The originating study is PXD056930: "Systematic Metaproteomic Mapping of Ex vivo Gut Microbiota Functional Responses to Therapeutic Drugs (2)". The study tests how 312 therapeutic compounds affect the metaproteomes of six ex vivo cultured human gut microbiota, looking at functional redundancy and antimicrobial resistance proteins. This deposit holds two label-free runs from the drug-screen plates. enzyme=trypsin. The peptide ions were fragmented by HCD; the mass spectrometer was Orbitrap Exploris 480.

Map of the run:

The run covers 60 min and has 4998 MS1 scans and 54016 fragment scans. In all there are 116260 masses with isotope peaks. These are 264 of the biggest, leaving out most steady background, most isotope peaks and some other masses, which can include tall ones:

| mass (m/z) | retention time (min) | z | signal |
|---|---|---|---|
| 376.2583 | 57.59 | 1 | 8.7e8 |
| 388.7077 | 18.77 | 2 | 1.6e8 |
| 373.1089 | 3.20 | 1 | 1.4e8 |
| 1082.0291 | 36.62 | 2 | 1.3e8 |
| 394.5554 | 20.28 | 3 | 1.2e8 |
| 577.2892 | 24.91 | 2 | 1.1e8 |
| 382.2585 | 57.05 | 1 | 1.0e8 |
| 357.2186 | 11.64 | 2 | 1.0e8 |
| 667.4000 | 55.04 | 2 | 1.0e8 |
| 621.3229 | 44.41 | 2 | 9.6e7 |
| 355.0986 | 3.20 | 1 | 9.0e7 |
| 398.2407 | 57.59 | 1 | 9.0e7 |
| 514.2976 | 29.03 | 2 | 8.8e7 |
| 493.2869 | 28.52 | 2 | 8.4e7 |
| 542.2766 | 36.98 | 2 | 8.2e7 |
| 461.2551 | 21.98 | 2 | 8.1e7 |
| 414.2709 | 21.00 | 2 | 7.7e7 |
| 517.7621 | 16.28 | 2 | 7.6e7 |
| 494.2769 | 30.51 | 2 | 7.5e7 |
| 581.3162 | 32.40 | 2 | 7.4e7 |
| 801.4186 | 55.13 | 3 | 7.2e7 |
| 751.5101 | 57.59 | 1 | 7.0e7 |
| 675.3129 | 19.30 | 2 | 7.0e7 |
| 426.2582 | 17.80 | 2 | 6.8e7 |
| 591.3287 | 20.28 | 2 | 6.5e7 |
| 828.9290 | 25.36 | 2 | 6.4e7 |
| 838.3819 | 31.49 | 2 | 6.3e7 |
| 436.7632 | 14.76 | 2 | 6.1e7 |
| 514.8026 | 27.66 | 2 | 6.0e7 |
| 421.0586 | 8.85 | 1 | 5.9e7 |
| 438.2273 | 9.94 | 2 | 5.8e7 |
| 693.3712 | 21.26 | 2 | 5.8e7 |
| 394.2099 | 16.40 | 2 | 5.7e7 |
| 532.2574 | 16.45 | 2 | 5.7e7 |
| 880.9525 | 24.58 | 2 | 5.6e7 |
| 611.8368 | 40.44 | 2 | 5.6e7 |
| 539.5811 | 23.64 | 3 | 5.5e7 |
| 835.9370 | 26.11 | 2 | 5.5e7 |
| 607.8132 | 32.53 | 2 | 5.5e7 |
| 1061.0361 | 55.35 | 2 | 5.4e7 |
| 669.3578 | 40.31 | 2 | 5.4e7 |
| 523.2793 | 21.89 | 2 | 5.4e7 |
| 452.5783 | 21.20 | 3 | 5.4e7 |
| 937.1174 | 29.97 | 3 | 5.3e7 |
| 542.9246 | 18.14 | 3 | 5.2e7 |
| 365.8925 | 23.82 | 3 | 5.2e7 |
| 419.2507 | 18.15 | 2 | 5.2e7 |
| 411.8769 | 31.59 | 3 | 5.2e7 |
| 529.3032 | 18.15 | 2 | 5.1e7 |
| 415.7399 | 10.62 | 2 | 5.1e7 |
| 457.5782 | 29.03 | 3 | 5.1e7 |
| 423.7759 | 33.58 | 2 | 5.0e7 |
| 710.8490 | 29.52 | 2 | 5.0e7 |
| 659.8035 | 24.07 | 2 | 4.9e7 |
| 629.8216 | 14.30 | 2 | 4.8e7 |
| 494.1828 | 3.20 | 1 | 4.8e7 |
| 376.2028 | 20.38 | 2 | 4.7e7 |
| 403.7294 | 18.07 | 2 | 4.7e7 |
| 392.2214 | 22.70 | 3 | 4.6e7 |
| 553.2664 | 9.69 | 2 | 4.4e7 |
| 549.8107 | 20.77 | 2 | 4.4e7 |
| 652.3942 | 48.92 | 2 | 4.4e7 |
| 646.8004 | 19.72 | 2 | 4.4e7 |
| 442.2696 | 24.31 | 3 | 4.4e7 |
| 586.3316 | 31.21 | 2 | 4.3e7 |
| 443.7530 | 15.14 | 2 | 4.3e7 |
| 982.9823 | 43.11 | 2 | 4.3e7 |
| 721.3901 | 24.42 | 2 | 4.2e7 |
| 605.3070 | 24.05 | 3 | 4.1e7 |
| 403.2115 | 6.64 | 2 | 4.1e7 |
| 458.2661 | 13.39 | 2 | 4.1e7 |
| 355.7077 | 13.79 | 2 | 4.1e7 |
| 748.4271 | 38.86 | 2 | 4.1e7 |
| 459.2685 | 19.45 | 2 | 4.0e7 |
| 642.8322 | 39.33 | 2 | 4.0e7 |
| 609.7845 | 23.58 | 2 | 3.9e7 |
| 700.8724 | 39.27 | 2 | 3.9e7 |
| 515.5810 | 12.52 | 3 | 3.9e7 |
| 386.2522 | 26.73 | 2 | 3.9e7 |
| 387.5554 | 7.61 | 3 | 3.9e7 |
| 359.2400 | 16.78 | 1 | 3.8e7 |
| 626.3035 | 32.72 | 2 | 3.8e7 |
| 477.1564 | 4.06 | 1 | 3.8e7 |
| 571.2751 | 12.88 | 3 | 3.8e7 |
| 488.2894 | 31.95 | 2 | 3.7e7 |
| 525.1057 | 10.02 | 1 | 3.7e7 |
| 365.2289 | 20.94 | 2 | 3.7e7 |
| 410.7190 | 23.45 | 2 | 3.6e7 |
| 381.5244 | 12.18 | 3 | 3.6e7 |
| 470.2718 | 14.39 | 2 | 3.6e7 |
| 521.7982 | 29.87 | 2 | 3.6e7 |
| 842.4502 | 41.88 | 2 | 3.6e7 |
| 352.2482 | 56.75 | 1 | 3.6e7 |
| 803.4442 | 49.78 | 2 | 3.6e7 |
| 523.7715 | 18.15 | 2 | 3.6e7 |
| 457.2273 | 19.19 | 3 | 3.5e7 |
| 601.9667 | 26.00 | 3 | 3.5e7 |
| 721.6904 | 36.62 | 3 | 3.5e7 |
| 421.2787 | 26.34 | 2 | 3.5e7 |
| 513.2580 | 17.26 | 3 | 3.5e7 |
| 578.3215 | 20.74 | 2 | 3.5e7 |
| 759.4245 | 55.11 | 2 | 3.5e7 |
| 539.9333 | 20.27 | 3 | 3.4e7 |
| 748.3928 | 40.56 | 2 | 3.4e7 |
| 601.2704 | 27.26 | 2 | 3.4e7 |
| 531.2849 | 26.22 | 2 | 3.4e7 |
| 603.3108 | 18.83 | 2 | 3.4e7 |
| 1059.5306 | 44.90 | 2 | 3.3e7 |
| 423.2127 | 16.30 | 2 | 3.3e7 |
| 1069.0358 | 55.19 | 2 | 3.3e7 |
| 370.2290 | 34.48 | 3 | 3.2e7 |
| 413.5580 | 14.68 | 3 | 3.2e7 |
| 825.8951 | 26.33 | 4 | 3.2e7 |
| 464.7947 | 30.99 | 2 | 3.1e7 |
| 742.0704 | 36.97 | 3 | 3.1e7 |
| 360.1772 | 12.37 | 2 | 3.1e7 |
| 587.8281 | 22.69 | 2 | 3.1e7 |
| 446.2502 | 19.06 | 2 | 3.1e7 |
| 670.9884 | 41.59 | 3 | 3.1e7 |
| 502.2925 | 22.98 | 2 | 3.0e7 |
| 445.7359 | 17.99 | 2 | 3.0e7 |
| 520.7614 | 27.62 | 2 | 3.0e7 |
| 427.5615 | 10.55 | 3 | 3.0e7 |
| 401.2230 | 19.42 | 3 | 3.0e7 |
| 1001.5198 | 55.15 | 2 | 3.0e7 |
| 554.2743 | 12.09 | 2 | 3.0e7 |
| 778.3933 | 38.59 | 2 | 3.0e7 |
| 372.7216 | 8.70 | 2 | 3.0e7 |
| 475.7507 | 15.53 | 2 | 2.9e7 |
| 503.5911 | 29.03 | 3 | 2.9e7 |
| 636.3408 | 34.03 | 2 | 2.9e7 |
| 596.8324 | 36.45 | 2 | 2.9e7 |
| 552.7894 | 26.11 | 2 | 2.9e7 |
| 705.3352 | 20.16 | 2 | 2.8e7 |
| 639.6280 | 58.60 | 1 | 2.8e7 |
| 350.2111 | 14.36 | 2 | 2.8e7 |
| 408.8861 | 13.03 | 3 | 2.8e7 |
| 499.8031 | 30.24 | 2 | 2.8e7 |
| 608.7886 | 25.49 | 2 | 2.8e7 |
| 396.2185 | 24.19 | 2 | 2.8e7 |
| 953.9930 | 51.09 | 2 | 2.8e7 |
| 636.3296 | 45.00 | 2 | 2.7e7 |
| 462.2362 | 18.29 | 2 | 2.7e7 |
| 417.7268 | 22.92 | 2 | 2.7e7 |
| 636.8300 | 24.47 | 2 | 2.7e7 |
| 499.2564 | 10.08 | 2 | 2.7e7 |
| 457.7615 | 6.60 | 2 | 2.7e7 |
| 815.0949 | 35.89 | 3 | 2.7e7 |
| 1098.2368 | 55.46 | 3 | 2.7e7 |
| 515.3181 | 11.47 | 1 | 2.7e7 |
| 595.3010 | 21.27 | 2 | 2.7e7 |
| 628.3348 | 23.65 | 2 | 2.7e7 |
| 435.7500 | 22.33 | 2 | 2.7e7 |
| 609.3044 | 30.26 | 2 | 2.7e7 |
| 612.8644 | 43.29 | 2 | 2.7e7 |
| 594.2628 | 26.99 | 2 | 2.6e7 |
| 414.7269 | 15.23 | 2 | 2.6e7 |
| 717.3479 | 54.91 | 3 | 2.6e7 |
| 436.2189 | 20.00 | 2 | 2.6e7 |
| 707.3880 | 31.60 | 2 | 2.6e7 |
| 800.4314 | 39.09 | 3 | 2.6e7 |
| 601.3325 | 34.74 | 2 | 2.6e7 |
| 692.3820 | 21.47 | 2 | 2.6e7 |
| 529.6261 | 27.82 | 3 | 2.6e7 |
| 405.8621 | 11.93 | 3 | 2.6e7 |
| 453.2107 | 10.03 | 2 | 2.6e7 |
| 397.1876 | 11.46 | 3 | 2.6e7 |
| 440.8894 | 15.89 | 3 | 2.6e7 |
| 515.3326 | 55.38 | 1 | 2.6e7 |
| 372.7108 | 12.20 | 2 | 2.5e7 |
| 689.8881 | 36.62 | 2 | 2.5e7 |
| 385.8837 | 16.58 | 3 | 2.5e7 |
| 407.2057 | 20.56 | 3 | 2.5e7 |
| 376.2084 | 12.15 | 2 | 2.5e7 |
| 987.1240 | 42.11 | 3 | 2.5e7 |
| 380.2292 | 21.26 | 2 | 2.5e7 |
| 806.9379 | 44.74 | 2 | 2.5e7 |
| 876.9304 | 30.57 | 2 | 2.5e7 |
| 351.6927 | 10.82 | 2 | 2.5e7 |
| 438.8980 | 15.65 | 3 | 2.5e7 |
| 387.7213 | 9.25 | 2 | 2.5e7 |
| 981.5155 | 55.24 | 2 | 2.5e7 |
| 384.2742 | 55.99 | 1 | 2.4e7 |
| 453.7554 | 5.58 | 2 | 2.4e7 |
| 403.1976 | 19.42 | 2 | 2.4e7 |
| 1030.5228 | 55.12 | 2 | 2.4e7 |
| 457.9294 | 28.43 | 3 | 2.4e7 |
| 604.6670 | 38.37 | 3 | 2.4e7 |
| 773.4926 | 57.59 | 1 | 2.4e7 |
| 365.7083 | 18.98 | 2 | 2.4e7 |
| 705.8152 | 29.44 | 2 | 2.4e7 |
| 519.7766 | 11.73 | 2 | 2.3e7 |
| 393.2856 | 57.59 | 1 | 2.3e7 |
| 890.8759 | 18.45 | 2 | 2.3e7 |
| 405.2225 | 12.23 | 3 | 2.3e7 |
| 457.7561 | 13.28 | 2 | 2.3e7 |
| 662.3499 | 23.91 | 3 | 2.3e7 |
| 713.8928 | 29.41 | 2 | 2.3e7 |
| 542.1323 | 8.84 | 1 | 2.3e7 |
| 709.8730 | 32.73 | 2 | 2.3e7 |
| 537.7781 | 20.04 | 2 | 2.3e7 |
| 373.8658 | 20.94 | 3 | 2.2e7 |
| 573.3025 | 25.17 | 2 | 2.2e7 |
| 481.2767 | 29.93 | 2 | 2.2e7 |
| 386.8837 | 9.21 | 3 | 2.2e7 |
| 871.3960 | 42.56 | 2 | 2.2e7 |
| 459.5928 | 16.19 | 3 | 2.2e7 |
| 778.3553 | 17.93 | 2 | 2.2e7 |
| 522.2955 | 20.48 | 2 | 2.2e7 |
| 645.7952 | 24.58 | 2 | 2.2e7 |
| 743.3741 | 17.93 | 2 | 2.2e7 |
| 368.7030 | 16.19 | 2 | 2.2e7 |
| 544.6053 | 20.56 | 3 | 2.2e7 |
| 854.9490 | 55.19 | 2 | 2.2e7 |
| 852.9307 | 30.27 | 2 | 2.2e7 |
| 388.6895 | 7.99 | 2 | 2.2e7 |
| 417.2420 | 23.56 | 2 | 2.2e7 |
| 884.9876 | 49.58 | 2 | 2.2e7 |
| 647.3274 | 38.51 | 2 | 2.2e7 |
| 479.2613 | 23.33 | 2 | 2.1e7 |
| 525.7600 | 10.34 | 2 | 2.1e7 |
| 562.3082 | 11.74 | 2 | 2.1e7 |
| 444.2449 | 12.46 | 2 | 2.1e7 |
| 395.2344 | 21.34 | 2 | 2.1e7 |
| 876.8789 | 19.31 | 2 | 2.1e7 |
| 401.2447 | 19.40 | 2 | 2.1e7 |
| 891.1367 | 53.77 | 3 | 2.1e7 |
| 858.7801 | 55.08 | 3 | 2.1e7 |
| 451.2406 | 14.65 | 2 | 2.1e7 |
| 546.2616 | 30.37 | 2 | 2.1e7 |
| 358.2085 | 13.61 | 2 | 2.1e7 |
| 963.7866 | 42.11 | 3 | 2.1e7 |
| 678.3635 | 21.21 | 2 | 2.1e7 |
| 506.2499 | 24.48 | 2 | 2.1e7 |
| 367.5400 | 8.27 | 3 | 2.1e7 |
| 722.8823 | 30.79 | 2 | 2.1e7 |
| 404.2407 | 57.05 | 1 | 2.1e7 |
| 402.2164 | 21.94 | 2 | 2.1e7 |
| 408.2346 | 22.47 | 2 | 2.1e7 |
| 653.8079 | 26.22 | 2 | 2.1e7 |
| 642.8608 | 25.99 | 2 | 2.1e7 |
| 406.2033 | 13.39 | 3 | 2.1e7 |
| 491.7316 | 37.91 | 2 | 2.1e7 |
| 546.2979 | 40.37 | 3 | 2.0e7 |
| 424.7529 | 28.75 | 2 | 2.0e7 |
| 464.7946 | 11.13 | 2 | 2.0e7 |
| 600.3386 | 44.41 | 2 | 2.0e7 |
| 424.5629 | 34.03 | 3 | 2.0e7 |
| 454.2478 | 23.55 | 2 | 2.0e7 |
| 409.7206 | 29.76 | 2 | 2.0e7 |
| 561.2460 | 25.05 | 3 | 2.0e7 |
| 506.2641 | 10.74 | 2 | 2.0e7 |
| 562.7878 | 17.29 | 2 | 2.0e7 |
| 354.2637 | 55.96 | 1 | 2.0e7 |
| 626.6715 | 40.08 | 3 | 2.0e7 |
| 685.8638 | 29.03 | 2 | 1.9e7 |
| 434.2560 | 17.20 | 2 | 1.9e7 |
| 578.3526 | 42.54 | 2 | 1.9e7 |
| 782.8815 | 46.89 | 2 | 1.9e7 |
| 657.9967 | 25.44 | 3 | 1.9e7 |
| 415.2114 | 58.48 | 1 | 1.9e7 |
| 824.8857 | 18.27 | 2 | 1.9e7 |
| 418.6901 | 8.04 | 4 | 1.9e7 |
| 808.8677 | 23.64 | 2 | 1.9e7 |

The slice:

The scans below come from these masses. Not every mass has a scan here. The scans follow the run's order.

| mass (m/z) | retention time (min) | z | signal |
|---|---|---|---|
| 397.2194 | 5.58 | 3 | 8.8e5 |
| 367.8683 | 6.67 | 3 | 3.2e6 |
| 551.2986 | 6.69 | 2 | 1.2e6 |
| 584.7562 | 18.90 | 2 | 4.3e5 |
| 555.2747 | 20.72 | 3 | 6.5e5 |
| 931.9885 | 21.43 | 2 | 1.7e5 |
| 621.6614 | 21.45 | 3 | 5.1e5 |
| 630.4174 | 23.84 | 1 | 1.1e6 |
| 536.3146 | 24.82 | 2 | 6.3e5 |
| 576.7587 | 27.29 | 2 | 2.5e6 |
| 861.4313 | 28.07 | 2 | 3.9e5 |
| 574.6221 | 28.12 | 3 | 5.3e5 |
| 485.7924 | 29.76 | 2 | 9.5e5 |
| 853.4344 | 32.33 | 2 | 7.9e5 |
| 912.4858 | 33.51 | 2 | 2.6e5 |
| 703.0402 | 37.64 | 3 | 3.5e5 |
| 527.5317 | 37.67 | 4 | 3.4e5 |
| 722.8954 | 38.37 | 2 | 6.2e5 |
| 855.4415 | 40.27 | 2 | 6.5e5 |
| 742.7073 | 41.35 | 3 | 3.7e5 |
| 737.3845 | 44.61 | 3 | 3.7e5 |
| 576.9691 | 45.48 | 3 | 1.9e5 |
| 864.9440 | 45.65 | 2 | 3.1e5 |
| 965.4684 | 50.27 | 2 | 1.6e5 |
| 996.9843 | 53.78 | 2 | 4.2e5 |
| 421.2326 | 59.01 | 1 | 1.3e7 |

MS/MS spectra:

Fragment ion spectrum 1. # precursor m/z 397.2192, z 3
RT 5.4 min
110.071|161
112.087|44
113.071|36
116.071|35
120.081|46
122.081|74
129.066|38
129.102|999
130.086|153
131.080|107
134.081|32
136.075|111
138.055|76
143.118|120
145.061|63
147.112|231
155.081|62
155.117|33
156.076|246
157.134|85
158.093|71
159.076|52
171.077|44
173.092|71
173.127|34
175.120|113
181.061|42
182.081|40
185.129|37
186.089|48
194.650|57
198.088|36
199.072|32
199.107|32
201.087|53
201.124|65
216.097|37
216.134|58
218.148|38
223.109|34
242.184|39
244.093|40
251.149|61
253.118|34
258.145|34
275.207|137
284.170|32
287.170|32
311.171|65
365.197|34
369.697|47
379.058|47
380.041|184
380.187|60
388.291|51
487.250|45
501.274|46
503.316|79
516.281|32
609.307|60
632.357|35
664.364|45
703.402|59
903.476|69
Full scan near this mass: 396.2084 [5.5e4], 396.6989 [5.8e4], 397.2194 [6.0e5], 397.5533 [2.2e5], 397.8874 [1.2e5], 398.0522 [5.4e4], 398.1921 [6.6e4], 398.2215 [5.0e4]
Top hit: ASKAEAEDIKK
Assignment confidence: near certain, 99%
Identified fragments: 129.102 = y1-H2O; 147.112 = y1; 130.086 = y1-NH3; 275.207 = y2; 131.080 = a2; 503.316 = y4; 903.476 = y8; 703.402 = y6; 194.650 = y3++; 159.076 = b2; 388.291 = y3; 487.250 = b5; 632.357 = y5; 516.281 = y9++; 287.170 = b3

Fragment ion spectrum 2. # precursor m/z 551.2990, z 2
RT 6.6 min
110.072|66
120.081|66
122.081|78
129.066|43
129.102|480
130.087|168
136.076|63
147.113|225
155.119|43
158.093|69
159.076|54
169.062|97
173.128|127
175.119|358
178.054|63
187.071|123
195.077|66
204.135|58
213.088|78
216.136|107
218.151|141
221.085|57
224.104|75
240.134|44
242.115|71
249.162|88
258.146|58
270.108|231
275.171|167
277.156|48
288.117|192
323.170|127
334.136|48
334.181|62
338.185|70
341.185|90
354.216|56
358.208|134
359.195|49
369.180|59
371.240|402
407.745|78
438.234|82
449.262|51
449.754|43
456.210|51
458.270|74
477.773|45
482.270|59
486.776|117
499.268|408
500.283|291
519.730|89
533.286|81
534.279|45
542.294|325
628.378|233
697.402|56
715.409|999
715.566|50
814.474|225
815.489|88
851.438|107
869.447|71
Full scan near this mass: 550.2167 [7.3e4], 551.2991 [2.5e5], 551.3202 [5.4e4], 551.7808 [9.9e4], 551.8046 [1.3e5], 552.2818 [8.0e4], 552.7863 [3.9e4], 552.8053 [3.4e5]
Top hit: EGTVSKEPVR
Assignment confidence: near certain, 99%
Identified fragments: 715.409 = y6; 371.240 = y3; 175.119 = y1; 542.294 = precursor-H2O++; 500.283 = y4; 628.378 = y5; 270.108 = b3-H2O; 814.474 = y7; 288.117 = b3; 358.208 = y6++; 187.071 = b2; 486.776 = y9++; 216.136 = internal SK; 169.062 = b2-H2O; 407.745 = y7++; 458.270 = y8++; 158.093 = y1-NH3; 369.180 = b4-H2O; 482.270 = y4-H2O; 258.146 = internal KE; 697.402 = y6-H2O; 354.216 = y3-NH3; 159.076 = a2; 449.262 = y8-H2O++; 456.210 = b5-H2O; 477.773 = y9-H2O++; 240.134 = internal KE-H2O; 449.754 = y8-NH3++

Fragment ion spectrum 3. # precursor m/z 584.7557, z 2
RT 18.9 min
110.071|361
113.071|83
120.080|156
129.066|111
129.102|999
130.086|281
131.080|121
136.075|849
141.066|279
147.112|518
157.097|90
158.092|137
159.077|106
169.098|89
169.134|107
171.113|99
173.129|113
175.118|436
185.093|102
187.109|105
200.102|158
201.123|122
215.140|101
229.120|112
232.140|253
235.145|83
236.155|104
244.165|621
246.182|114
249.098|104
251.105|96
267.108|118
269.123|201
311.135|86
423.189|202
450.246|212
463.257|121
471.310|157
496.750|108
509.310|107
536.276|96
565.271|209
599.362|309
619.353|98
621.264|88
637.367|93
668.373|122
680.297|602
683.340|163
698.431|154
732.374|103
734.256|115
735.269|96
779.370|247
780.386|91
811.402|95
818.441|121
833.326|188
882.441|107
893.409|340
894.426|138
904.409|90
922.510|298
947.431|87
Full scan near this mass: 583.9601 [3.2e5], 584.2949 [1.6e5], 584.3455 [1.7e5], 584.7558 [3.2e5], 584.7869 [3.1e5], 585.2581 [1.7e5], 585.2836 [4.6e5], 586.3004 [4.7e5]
Top hit: AGM(+15.99)NVDDFAGR
Assignment confidence: near certain, 99%
Identified fragments: 680.297 = y6; 175.118 = y1; 893.409 = y8; 232.140 = y2; 779.370 = y7; 450.246 = y4; 565.271 = y5; 120.080 = F immonium; 158.092 = y1-NH3; 129.066 = b2

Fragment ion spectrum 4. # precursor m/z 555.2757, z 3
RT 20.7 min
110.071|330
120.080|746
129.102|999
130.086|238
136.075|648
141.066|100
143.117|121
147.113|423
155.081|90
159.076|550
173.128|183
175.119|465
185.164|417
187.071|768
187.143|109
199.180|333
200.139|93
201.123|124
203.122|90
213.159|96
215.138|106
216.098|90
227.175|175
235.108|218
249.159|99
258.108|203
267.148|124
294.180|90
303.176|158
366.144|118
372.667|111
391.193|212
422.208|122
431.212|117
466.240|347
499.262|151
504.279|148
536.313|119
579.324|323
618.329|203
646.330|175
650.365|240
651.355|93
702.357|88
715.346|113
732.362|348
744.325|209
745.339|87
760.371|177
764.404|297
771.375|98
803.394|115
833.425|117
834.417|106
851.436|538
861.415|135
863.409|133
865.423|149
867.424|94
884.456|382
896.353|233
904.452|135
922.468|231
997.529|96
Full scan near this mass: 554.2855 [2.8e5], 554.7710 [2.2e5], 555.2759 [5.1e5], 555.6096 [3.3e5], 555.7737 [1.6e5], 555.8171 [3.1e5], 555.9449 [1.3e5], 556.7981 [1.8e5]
Top hit: VRDQFNTANNLTDR
Assignment confidence: near certain, 99%
Identified fragments: 120.080 = b2-NH3++; 175.119 = y1; 732.362 = y6; 391.193 = y3; 618.329 = y5; 760.371 = b6; 646.330 = b5; 499.262 = b4; 504.279 = y4; 861.415 = b7; 904.452 = y8; 422.208 = b7-H2O++; 431.212 = b7++; 833.425 = a7; 803.394 = y7; 715.346 = y6-NH3

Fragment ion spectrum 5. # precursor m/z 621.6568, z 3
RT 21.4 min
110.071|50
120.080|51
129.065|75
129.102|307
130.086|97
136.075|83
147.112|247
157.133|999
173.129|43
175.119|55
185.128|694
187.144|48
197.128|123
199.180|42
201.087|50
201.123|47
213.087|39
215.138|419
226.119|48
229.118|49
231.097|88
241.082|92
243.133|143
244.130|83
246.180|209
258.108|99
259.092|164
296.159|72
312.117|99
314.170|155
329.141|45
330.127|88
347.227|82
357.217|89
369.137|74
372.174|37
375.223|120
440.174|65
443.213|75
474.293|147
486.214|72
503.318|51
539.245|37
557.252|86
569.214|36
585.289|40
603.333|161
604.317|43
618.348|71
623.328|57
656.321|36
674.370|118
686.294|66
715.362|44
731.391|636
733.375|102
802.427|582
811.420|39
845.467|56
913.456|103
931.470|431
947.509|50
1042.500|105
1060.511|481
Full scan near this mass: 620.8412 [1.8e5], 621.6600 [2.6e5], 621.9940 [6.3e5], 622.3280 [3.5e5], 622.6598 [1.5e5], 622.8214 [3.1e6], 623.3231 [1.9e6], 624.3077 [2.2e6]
Top hit: EIAADKSTTTLNDGTVVK
Assignment confidence: very likely, 90%
Identified fragments: 215.138 = a2; 129.102 = y1-H2O; 147.112 = y1; 246.180 = y2; 314.170 = b3; 243.133 = b2; 258.108 = internal AAD; 130.086 = y1-NH3; 296.159 = b3-H2O; 618.348 = y6; 845.467 = y8; 503.318 = y5; 715.362 = b7; 173.129 = y3++

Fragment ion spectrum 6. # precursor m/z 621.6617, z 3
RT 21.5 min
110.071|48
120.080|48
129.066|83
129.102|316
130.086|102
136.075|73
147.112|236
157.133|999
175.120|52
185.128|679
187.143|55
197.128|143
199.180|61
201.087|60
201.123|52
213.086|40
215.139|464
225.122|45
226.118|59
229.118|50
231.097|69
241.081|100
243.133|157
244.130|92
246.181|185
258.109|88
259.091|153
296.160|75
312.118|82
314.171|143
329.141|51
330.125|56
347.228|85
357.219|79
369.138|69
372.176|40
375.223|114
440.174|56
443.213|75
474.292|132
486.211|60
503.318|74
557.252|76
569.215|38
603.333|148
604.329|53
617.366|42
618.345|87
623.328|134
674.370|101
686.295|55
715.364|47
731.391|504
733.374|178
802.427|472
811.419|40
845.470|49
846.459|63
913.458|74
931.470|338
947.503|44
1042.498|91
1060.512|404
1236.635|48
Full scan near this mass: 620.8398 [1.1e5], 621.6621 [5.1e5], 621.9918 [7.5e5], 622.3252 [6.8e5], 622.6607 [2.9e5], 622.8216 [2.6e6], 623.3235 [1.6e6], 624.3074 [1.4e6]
Same precursor as scan 5 and at about the same time. The peaks in common include scan 5's b2, b3, b7, y1, y2, y5, y6 and y8.
Top hit: EIAADKSTTTLNDGTVVK
Assignment confidence: very likely, 90%
Identified fragments: 215.139 = a2; 129.102 = y1-H2O; 147.112 = y1; 246.181 = y2; 243.133 = b2; 314.171 = b3; 130.086 = y1-NH3; 258.109 = internal AAD; 618.345 = y6; 296.160 = b3-H2O; 503.318 = y5; 845.470 = y8; 715.364 = b7; 225.122 = b2-H2O

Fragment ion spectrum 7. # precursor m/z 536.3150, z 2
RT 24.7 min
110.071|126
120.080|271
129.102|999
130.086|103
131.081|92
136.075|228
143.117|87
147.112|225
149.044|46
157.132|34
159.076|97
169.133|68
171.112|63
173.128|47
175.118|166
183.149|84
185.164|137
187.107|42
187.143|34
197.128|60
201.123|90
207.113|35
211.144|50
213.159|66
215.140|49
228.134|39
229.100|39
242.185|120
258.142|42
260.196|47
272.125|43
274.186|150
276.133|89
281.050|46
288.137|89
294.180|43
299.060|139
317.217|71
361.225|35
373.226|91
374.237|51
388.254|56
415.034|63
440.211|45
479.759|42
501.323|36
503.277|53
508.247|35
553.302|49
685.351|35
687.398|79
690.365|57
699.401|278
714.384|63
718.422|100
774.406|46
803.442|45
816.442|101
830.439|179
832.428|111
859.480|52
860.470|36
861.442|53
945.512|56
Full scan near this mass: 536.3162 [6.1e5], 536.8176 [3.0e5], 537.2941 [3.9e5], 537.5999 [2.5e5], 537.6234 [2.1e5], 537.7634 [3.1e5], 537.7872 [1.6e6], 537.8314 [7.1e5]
Top hit: LKMPVENLK
Assignment confidence: very likely, 90%
Identified fragments: 129.102 = y1-H2O; 699.401 = y6; 147.112 = y1; 830.439 = y7; 242.185 = b2; 130.086 = y1-NH3; 373.226 = b3; 503.277 = y4; 374.237 = y3; 260.196 = y2

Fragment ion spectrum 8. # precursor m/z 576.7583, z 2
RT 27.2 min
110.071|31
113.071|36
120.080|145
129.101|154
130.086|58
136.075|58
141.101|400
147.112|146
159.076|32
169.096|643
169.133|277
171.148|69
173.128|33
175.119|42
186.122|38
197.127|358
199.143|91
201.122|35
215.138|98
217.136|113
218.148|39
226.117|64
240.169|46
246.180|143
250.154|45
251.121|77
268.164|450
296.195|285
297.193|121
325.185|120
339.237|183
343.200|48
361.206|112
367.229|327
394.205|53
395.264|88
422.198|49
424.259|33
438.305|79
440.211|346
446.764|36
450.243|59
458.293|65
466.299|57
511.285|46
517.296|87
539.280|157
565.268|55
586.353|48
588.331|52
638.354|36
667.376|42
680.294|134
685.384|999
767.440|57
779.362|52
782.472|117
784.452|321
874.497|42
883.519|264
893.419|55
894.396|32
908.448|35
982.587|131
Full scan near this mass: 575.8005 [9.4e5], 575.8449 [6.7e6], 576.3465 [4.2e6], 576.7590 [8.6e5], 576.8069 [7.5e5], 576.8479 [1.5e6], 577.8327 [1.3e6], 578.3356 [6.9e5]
Compared with scan 3, this peptide measures about 15.99 Da lighter. Recurring here: scan 3's y1, y4, y5, y6 and y7.
Top hit: AGMNVDDFAGR
Assignment confidence: very likely, 90%
Identified fragments: 120.080 = F immonium; 680.294 = y6; 450.243 = y4; 565.268 = y5; 779.362 = y7; 175.119 = y1
Another precursor seems to contribute: APVVVPAGVDVK, 2+, precursor 575.84. Ions: 147.112 = y1; 169.096 = b2; 246.180 = y2; 268.164 = b3; 361.206 = y3; 367.229 = b4; 466.299 = b5; 517.296 = y5; 588.331 = y6; 685.384 = y7; 784.452 = y8; 883.519 = y9; 982.587 = y10

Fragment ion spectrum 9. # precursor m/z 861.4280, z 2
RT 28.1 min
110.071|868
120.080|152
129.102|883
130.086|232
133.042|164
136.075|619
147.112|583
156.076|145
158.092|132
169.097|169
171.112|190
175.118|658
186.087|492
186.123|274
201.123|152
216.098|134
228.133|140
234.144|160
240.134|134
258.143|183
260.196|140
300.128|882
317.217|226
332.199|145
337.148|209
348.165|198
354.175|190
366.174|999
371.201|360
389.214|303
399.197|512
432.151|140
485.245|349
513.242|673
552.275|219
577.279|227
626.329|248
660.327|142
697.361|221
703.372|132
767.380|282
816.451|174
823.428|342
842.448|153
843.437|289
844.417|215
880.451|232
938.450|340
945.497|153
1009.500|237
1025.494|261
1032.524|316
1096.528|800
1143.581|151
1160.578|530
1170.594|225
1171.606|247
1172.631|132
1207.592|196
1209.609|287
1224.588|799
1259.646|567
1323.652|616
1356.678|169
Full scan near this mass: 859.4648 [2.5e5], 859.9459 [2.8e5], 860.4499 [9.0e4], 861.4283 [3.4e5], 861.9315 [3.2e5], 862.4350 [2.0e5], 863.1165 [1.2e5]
Top hit: ANNVVQSELTM(+15.99)SGTVR
Assignment confidence: near certain, 99%
Identified fragments: 300.128 = b3; 1096.528 = y10; 1224.588 = y11; 175.118 = y1; 1323.652 = y12; 399.197 = b4; 186.087 = b2; 371.201 = a4; 938.450 = b9-NH3; 1032.524 = y10-CH4SO; 767.380 = y7; 626.329 = b6; 1009.500 = y9; 880.451 = y8; 258.143 = internal GTV; 816.451 = y8-CH4SO; 945.497 = y9-CH4SO; 240.134 = internal GTV-H2O; 158.092 = a2; 703.372 = y7-CH4SO

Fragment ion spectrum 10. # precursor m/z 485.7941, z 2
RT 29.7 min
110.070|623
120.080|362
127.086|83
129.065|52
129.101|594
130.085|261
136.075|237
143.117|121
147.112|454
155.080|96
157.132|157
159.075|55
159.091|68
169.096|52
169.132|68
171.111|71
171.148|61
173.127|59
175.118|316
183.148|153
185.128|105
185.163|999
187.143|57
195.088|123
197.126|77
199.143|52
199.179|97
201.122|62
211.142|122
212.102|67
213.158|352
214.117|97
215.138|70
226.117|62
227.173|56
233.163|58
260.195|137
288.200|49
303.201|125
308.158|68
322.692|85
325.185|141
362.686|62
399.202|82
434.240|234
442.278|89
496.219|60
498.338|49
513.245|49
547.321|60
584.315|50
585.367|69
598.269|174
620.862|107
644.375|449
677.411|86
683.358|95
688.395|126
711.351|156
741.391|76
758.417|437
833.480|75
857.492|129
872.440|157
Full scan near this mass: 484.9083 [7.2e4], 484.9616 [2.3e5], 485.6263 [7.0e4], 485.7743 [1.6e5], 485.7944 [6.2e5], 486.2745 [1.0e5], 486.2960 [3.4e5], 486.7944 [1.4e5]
Top hit: IVNPIMGVK
Assignment confidence: near certain, 99%
Identified fragments: 185.163 = a2; 129.101 = y1-H2O; 147.112 = y1; 644.375 = y6; 758.417 = y7; 213.158 = b2; 130.085 = y1-NH3; 434.240 = y4; 325.185 = internal NPI; 857.492 = y8; 303.201 = y3; 322.692 = y6++; 399.202 = internal PIMG; 741.391 = y7-NH3; 547.321 = y5

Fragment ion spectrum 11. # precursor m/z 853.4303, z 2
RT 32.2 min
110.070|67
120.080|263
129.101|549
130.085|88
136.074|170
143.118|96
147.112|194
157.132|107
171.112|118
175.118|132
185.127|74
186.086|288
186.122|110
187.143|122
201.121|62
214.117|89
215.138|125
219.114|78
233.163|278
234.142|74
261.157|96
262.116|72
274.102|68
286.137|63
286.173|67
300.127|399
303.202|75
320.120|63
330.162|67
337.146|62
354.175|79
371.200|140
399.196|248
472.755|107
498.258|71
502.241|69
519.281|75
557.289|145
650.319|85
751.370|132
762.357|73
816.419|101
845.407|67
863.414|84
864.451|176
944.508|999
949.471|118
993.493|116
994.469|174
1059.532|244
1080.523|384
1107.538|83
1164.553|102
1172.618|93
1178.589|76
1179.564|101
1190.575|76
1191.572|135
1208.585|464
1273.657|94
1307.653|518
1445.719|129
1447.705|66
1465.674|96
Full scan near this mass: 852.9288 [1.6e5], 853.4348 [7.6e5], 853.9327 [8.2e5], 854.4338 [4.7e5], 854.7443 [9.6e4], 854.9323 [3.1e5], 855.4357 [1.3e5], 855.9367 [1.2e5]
Relative to scan 9, this peptide measures about 16.00 Da lighter. Recurring here: scan 9's b2, b3, b4 and y1. Shifted by that mass: scan 9's y7 to 751.370, y8 to 864.451, y9 to 993.493, y10 to 1080.523, y11 to 1208.585.
Top hit: ANNVVQSELTMSGTVR
Assignment confidence: near certain, 99%
Identified fragments: 1307.653 = y12; 1208.585 = y11; 300.127 = b3; 1080.523 = y10; 186.086 = b2; 399.196 = b4; 864.451 = y8; 371.200 = a4; 1191.572 = y11-NH3; 175.118 = y1; 751.370 = y7; 993.493 = y9; 650.319 = y6; 1190.575 = y11-H2O; 519.281 = y5; 498.258 = b5; 330.162 = internal SEL

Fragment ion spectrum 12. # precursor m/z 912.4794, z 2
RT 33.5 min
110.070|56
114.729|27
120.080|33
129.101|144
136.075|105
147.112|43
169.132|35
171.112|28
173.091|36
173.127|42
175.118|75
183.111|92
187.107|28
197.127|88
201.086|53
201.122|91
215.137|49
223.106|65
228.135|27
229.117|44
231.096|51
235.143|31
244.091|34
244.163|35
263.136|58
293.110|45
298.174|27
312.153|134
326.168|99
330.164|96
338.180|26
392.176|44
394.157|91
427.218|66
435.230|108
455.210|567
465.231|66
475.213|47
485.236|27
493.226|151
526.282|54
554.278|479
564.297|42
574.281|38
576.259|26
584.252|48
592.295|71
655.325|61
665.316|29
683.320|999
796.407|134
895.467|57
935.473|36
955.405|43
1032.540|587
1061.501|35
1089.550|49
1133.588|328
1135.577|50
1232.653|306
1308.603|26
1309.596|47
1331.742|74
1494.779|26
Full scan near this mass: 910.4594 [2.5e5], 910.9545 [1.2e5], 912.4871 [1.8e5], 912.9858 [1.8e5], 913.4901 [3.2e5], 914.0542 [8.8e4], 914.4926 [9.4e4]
Top hit: VTEYVVTPGTTQIPYR
Assignment confidence: near certain, 99%
Identified fragments: 1032.540 = y9; 1133.588 = y10; 1232.653 = y11; 493.226 = b4; 312.153 = b3-H2O; 435.230 = y3; 136.075 = Y immonium; 330.164 = b3; 183.111 = b2-H2O; 201.122 = b2; 394.157 = internal TEY; 175.118 = y1; 592.295 = b5; 465.231 = a4; 475.213 = b4-H2O; 392.176 = internal EYV; 173.127 = a2; 564.297 = a5; 574.281 = b5-H2O; 298.174 = internal VTP; 485.236 = internal PGTTQ; 1494.779 = y13; 338.180 = y2

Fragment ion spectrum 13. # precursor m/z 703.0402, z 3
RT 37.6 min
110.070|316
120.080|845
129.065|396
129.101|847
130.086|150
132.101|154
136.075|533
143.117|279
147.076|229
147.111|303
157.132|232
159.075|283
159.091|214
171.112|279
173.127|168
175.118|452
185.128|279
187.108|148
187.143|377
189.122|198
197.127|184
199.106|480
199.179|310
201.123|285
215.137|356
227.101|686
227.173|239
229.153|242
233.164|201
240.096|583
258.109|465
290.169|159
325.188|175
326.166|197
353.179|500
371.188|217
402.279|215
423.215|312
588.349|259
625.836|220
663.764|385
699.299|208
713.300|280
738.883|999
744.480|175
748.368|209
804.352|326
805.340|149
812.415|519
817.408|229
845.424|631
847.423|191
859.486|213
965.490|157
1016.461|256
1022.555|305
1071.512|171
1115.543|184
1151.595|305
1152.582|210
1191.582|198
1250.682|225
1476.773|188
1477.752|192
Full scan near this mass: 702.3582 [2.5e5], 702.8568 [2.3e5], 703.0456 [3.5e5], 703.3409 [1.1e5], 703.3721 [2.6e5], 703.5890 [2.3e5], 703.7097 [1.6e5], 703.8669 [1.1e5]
Top hit: EQLIFPEVEYDKVDKVR
Assignment confidence: near certain, 99%
Identified fragments: 738.883 = y12++; 120.080 = F immonium; 240.096 = b2-H2O; 136.075 = Y immonium; 812.415 = y13++; 353.179 = b3-H2O; 258.109 = b2; 175.118 = y1; 1151.595 = y9; 1022.555 = y8; 625.836 = y10++; 371.188 = b3; 402.279 = y3; 859.486 = y7; 326.166 = internal PEV; 1476.773 = y12

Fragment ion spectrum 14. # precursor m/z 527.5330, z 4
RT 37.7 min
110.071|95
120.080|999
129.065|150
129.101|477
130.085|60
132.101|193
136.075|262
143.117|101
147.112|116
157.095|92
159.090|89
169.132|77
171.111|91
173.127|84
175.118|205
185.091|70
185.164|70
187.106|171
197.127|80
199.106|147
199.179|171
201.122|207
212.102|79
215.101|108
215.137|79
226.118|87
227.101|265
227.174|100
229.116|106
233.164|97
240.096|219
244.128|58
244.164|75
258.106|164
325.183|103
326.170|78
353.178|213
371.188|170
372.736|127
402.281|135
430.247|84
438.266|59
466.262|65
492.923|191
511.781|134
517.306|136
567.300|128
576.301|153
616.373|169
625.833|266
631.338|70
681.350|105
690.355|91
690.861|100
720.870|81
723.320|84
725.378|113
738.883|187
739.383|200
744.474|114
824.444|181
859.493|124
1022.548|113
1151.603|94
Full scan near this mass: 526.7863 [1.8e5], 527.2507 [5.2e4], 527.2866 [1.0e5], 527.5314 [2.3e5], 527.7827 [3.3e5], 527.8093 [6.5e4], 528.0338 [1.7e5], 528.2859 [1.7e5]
The same neutral mass as scan 13, in a different charge state and at about the same time. Shared peaks include scan 13's b3, y1, y3, y7, y8, y9, y10++ and y12++.
Top hit: EQLIFPEVEYDKVDKVR
Assignment confidence: near certain, 99%
Identified fragments: 120.080 = F immonium; 625.833 = y10++; 227.101 = internal PE; 136.075 = Y immonium; 240.096 = b2-H2O; 353.178 = b3-H2O; 201.122 = internal EV-CO; 175.118 = y1; 739.383 = y12++ iso1; 492.923 = y12+++; 738.883 = y12++; 199.179 = internal LI-CO; 187.106 = internal VD-CO; 371.188 = b3; 616.373 = y5; 258.106 = b2; 576.301 = y9++; 199.106 = internal PE-CO; 517.306 = y4; 402.281 = y3; 511.781 = y8++; 567.300 = y9-H2O++; 372.736 = y6++; 859.493 = y7; 744.474 = y6; 1022.548 = y8; 215.101 = internal VD; 229.116 = internal EV; 681.350 = y11-H2O++; 227.174 = internal LI; 690.861 = y11++ iso1; 1151.603 = y9; 690.355 = y11++; 430.247 = y7++; 326.170 = internal PEV; 631.338 = b5; 466.262 = b4-H2O; 244.128 = internal DK

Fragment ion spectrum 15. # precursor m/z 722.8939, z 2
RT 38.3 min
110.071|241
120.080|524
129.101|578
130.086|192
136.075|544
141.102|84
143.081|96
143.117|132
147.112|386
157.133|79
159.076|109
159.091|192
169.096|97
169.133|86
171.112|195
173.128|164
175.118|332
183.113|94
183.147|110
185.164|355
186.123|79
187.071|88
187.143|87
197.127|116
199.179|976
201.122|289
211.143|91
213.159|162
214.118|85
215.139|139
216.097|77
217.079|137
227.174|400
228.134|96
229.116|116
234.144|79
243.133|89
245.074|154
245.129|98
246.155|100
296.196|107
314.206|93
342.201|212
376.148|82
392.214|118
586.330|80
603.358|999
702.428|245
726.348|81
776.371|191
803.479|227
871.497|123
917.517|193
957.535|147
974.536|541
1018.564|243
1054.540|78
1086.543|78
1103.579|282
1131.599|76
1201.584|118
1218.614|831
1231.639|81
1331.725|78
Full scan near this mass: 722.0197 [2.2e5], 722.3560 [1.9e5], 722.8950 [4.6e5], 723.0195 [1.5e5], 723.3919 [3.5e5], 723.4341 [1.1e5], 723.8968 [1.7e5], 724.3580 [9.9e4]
Top hit: LLDEGNTVPFIAR
Assignment confidence: near certain, 99%
Identified fragments: 603.358 = y5; 199.179 = a2; 1218.614 = y11; 974.536 = y9; 120.080 = F immonium; 227.174 = b2; 175.118 = y1; 201.122 = internal TV; 1103.579 = y10; 702.428 = y6; 803.479 = y7; 342.201 = b3; 917.517 = y8; 173.128 = internal TV-CO; 245.074 = internal DE; 217.079 = internal DE-CO; 1201.584 = y11-NH3; 197.127 = internal VP; 229.116 = internal LD; 159.076 = internal EG-CO; 246.155 = y2; 245.129 = internal PF; 183.113 = internal TV-H2O; 314.206 = a3; 187.071 = internal EG; 169.133 = internal VP-CO; 586.330 = y5-NH3; 1086.543 = b10; 216.097 = internal NT

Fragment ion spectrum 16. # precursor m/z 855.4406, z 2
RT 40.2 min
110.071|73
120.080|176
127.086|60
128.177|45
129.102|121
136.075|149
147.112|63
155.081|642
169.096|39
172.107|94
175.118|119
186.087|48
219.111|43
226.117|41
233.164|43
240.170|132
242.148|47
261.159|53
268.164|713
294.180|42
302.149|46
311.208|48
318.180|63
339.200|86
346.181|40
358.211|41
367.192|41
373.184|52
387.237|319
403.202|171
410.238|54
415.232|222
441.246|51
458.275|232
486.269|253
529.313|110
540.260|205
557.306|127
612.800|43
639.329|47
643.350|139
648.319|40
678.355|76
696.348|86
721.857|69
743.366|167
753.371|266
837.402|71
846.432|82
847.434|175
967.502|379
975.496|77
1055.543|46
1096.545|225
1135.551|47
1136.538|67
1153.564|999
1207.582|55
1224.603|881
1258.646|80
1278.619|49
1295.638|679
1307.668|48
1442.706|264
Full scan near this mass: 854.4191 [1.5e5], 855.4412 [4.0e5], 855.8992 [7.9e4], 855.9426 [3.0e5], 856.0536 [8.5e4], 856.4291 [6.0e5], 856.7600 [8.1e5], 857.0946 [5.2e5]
Top hit: PGLFAAGEITGGVHGGNR
Assignment confidence: near certain, 99%
Identified fragments: 1153.564 = y12; 1224.603 = y13; 268.164 = b3; 1295.638 = y14; 155.081 = b2; 967.502 = y10; 387.237 = a4; 753.371 = y8; 1442.706 = y15; 486.269 = b5; 458.275 = a5; 1096.545 = y11; 415.232 = b4; 540.260 = y5; 120.080 = F immonium; 403.202 = y4; 743.366 = b8; 240.170 = a3; 557.306 = b6; 175.118 = y1; 529.313 = a6; 696.348 = y7; 846.432 = precursor-H2O++; 110.071 = H immonium; 721.857 = y15++; 1136.538 = y12-NH3; 318.180 = internal GLF; 127.086 = a2; 1207.582 = y13-NH3; 261.159 = internal LF; 1278.619 = y14-NH3; 1307.668 = b14; 639.329 = y6; 1135.551 = y12-H2O; 612.800 = y13++; 233.164 = internal LF-CO; 219.111 = internal FA; 346.181 = y3; 648.319 = y14++

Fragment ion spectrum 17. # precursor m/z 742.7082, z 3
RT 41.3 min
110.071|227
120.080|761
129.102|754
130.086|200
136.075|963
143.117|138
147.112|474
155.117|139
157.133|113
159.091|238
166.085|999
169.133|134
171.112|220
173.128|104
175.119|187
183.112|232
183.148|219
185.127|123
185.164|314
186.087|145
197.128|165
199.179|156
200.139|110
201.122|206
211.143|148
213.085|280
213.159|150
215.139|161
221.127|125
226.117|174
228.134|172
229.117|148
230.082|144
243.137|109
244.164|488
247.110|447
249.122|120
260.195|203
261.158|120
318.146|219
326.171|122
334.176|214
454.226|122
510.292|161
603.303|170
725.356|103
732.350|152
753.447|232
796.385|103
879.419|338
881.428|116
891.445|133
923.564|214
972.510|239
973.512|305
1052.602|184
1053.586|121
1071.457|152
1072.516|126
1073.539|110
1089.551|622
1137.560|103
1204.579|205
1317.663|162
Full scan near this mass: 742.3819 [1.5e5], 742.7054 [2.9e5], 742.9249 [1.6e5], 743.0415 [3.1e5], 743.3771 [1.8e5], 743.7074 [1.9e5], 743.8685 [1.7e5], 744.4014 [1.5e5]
Top hit: VM(+15.99)AFTTNKLDPLFENNDLK
Assignment confidence: near certain, 99%
Identified fragments: 120.080 = F immonium; 129.102 = y1-H2O; 1089.551 = y9; 147.112 = y1; 247.110 = b2; 879.419 = y7; 183.112 = b2-CH4SO; 318.146 = b3; 1204.579 = y10; 260.195 = y2; 130.086 = y1-NH3; 603.303 = y5; 1317.663 = y11; 732.350 = y6; 1072.516 = y9-NH3; 326.171 = internal LDP; 1137.560 = b10

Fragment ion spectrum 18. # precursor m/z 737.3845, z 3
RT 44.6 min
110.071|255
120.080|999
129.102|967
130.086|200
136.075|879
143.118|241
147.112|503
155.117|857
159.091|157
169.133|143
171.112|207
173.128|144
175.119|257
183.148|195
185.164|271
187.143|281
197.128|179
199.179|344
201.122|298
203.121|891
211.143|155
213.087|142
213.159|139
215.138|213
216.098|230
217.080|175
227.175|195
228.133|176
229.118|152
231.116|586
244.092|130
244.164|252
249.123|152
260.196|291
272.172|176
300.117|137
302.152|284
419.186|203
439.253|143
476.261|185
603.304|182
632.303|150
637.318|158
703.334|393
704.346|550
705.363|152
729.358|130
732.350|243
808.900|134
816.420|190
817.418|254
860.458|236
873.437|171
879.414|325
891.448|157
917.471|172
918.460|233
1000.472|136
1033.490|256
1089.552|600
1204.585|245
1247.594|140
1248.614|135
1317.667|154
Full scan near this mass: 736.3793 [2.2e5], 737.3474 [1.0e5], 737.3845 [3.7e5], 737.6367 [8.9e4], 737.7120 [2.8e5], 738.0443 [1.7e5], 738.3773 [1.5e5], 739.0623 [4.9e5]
Against scan 17, the neutral mass is about 15.97 Da lighter. The peaks in common include scan 17's y1, y2, y5, y6, y7, y9, y10 and y11.
Top hit: VMAFTTNKLDPLFENNDLK
Assignment confidence: very likely, 90%
Identified fragments: 120.080 = F immonium; 129.102 = y1-H2O; 203.121 = a2; 1089.552 = y9; 231.116 = b2; 147.112 = y1; 879.414 = y7; 260.196 = y2; 302.152 = b3; 1204.585 = y10; 732.350 = y6; 918.460 = b16++; 130.086 = y1-NH3; 603.304 = y5; 1317.667 = y11; 439.253 = internal LDPL

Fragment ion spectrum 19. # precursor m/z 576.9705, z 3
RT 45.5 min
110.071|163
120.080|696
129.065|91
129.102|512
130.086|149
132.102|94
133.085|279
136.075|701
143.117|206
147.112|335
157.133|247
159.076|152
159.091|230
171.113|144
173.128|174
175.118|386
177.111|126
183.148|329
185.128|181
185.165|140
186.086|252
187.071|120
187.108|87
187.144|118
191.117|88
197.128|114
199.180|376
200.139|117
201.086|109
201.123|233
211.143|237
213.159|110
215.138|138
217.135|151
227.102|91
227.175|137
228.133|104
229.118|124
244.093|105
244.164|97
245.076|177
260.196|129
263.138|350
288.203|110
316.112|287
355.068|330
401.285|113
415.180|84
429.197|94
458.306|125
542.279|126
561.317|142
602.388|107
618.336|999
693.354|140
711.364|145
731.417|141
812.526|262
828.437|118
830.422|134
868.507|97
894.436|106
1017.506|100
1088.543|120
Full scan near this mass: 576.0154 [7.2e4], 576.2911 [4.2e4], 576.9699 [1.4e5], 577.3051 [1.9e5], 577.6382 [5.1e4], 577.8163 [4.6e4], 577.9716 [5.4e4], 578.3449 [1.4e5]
Top hit: LLDEAVAGDNIGC(+57.02)LLR
Assignment confidence: near certain, 99%
Identified fragments: 618.336 = y5; 175.118 = y1; 199.180 = a2; 316.112 = internal DEA; 561.317 = y4; 731.417 = y6; 227.175 = b2; 542.279 = b5; 1088.543 = y10; 828.437 = y7-NH3; 401.285 = y3; 288.203 = y2; 244.093 = internal AGD; 228.133 = internal VAG; 1017.506 = y9; 429.197 = internal LDEA; 415.180 = internal DEAV

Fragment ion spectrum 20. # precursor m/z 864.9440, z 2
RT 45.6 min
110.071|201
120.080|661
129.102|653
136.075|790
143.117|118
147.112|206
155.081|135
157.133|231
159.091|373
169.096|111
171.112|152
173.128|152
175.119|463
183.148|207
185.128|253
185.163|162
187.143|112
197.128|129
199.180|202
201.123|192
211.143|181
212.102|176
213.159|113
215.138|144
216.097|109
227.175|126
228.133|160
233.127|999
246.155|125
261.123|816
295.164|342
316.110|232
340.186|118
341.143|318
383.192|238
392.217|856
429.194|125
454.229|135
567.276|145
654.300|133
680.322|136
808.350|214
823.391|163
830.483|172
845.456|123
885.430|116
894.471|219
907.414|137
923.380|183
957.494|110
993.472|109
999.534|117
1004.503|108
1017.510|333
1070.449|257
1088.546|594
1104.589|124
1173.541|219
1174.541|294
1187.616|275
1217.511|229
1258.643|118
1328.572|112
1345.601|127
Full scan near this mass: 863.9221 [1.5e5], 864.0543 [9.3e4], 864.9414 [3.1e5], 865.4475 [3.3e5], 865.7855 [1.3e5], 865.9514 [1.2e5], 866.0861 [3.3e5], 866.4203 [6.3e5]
The same neutral mass as scan 19, at another charge and at about the same time. Shared peaks include that scan's b2, y1, y9 and y10.
Top hit: LLDEAVAGDNIGC(+57.02)LLR
Assignment confidence: very likely, 90%
Identified fragments: 1088.546 = y10; 175.119 = y1; 1017.510 = y9; 1187.616 = y11; 199.180 = a2; 227.175 = b2; 845.456 = y7; 1258.643 = y12

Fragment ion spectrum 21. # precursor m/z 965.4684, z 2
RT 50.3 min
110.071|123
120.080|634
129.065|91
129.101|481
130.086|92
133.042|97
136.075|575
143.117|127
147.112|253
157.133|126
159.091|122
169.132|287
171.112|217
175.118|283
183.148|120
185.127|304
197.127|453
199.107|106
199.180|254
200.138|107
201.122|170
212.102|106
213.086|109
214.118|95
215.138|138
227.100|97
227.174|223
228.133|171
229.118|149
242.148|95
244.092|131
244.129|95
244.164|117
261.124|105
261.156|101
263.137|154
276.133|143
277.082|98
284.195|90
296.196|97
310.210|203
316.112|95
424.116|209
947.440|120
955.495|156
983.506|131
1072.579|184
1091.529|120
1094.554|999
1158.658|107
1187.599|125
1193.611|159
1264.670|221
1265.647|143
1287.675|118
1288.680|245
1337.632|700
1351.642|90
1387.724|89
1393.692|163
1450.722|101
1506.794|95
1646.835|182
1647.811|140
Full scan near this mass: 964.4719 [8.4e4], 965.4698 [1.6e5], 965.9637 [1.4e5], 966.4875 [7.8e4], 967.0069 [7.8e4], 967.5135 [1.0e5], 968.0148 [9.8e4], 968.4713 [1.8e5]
Top hit: FAGALDTYTIEGLMQDGK
Assignment confidence: toss-up, 60%
Identified fragments: 1337.632 = y12-H2O; 120.080 = F immonium; 136.075 = Y immonium; 129.101 = y1-H2O; 147.112 = y1; 276.133 = b3; 1091.529 = y10; 242.148 = internal GAL; 130.086 = y1-NH3

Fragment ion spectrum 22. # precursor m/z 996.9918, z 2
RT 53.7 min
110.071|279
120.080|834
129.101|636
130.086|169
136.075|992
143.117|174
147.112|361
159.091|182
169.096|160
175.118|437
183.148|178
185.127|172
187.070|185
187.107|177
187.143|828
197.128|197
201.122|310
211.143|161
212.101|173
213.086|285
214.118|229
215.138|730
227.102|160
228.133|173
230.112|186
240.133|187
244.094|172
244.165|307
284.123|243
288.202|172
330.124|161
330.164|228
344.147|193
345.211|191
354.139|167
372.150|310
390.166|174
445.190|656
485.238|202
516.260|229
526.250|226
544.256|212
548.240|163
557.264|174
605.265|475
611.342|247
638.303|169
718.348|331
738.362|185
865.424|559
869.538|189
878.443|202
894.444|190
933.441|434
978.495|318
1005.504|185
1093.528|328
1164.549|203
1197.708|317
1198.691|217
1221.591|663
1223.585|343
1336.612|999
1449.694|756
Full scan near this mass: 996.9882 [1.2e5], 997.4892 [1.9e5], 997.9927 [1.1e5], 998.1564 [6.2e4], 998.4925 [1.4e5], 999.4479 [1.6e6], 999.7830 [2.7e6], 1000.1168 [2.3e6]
Top hit: TLDDVIDGADIFLGC(+57.02)SGPK
Assignment confidence: very likely, 90%
Identified fragments: 1336.612 = y13; 120.080 = F immonium; 187.143 = a2; 1449.694 = y14; 215.138 = b2; 1221.591 = y12; 445.190 = b4; 129.101 = y1-H2O; 865.424 = y8; 605.265 = y6; 147.112 = y1; 718.348 = y7; 1093.528 = y10; 978.495 = y9; 244.165 = y2; 516.260 = a5; 330.164 = b3; 526.250 = b5-H2O; 544.256 = b5; 1164.549 = y11; 197.128 = b2-H2O; 187.070 = internal AD; 244.094 = internal DGA; 130.086 = y1-NH3; 548.240 = y5

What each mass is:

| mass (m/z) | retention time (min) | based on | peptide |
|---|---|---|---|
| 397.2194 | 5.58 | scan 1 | ASKAEAEDIKK |
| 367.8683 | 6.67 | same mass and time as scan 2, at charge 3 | EGTVSKEPVR |
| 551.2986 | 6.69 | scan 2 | EGTVSKEPVR |
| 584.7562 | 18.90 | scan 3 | AGM(+15.99)NVDDFAGR |
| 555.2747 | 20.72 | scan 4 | VRDQFNTANNLTDR |
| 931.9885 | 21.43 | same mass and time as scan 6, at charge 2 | EIAADKSTTTLNDGTVVK |
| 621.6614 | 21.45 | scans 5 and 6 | EIAADKSTTTLNDGTVVK |
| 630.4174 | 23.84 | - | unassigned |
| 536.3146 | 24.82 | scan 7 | LKMPVENLK |
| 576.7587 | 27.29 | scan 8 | AGMNVDDFAGR |
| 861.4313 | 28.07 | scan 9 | ANNVVQSELTM(+15.99)SGTVR |
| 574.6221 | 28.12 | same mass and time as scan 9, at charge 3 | ANNVVQSELTM(+15.99)SGTVR |
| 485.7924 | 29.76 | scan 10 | IVNPIMGVK |
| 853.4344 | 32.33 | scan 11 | ANNVVQSELTMSGTVR |
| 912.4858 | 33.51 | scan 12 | VTEYVVTPGTTQIPYR |
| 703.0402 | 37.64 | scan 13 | EQLIFPEVEYDKVDKVR |
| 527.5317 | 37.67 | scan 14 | EQLIFPEVEYDKVDKVR |
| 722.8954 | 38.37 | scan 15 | LLDEGNTVPFIAR |
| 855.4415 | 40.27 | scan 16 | PGLFAAGEITGGVHGGNR |
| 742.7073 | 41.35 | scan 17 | VM(+15.99)AFTTNKLDPLFENNDLK |
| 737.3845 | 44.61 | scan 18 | VMAFTTNKLDPLFENNDLK |
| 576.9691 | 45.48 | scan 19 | LLDEAVAGDNIGC(+57.02)LLR |
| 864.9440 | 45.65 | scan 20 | LLDEAVAGDNIGC(+57.02)LLR |
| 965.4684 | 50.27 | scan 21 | FAGALDTYTIEGLMQDGK (uncertain) |
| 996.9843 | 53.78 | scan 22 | TLDDVIDGADIFLGC(+57.02)SGPK |
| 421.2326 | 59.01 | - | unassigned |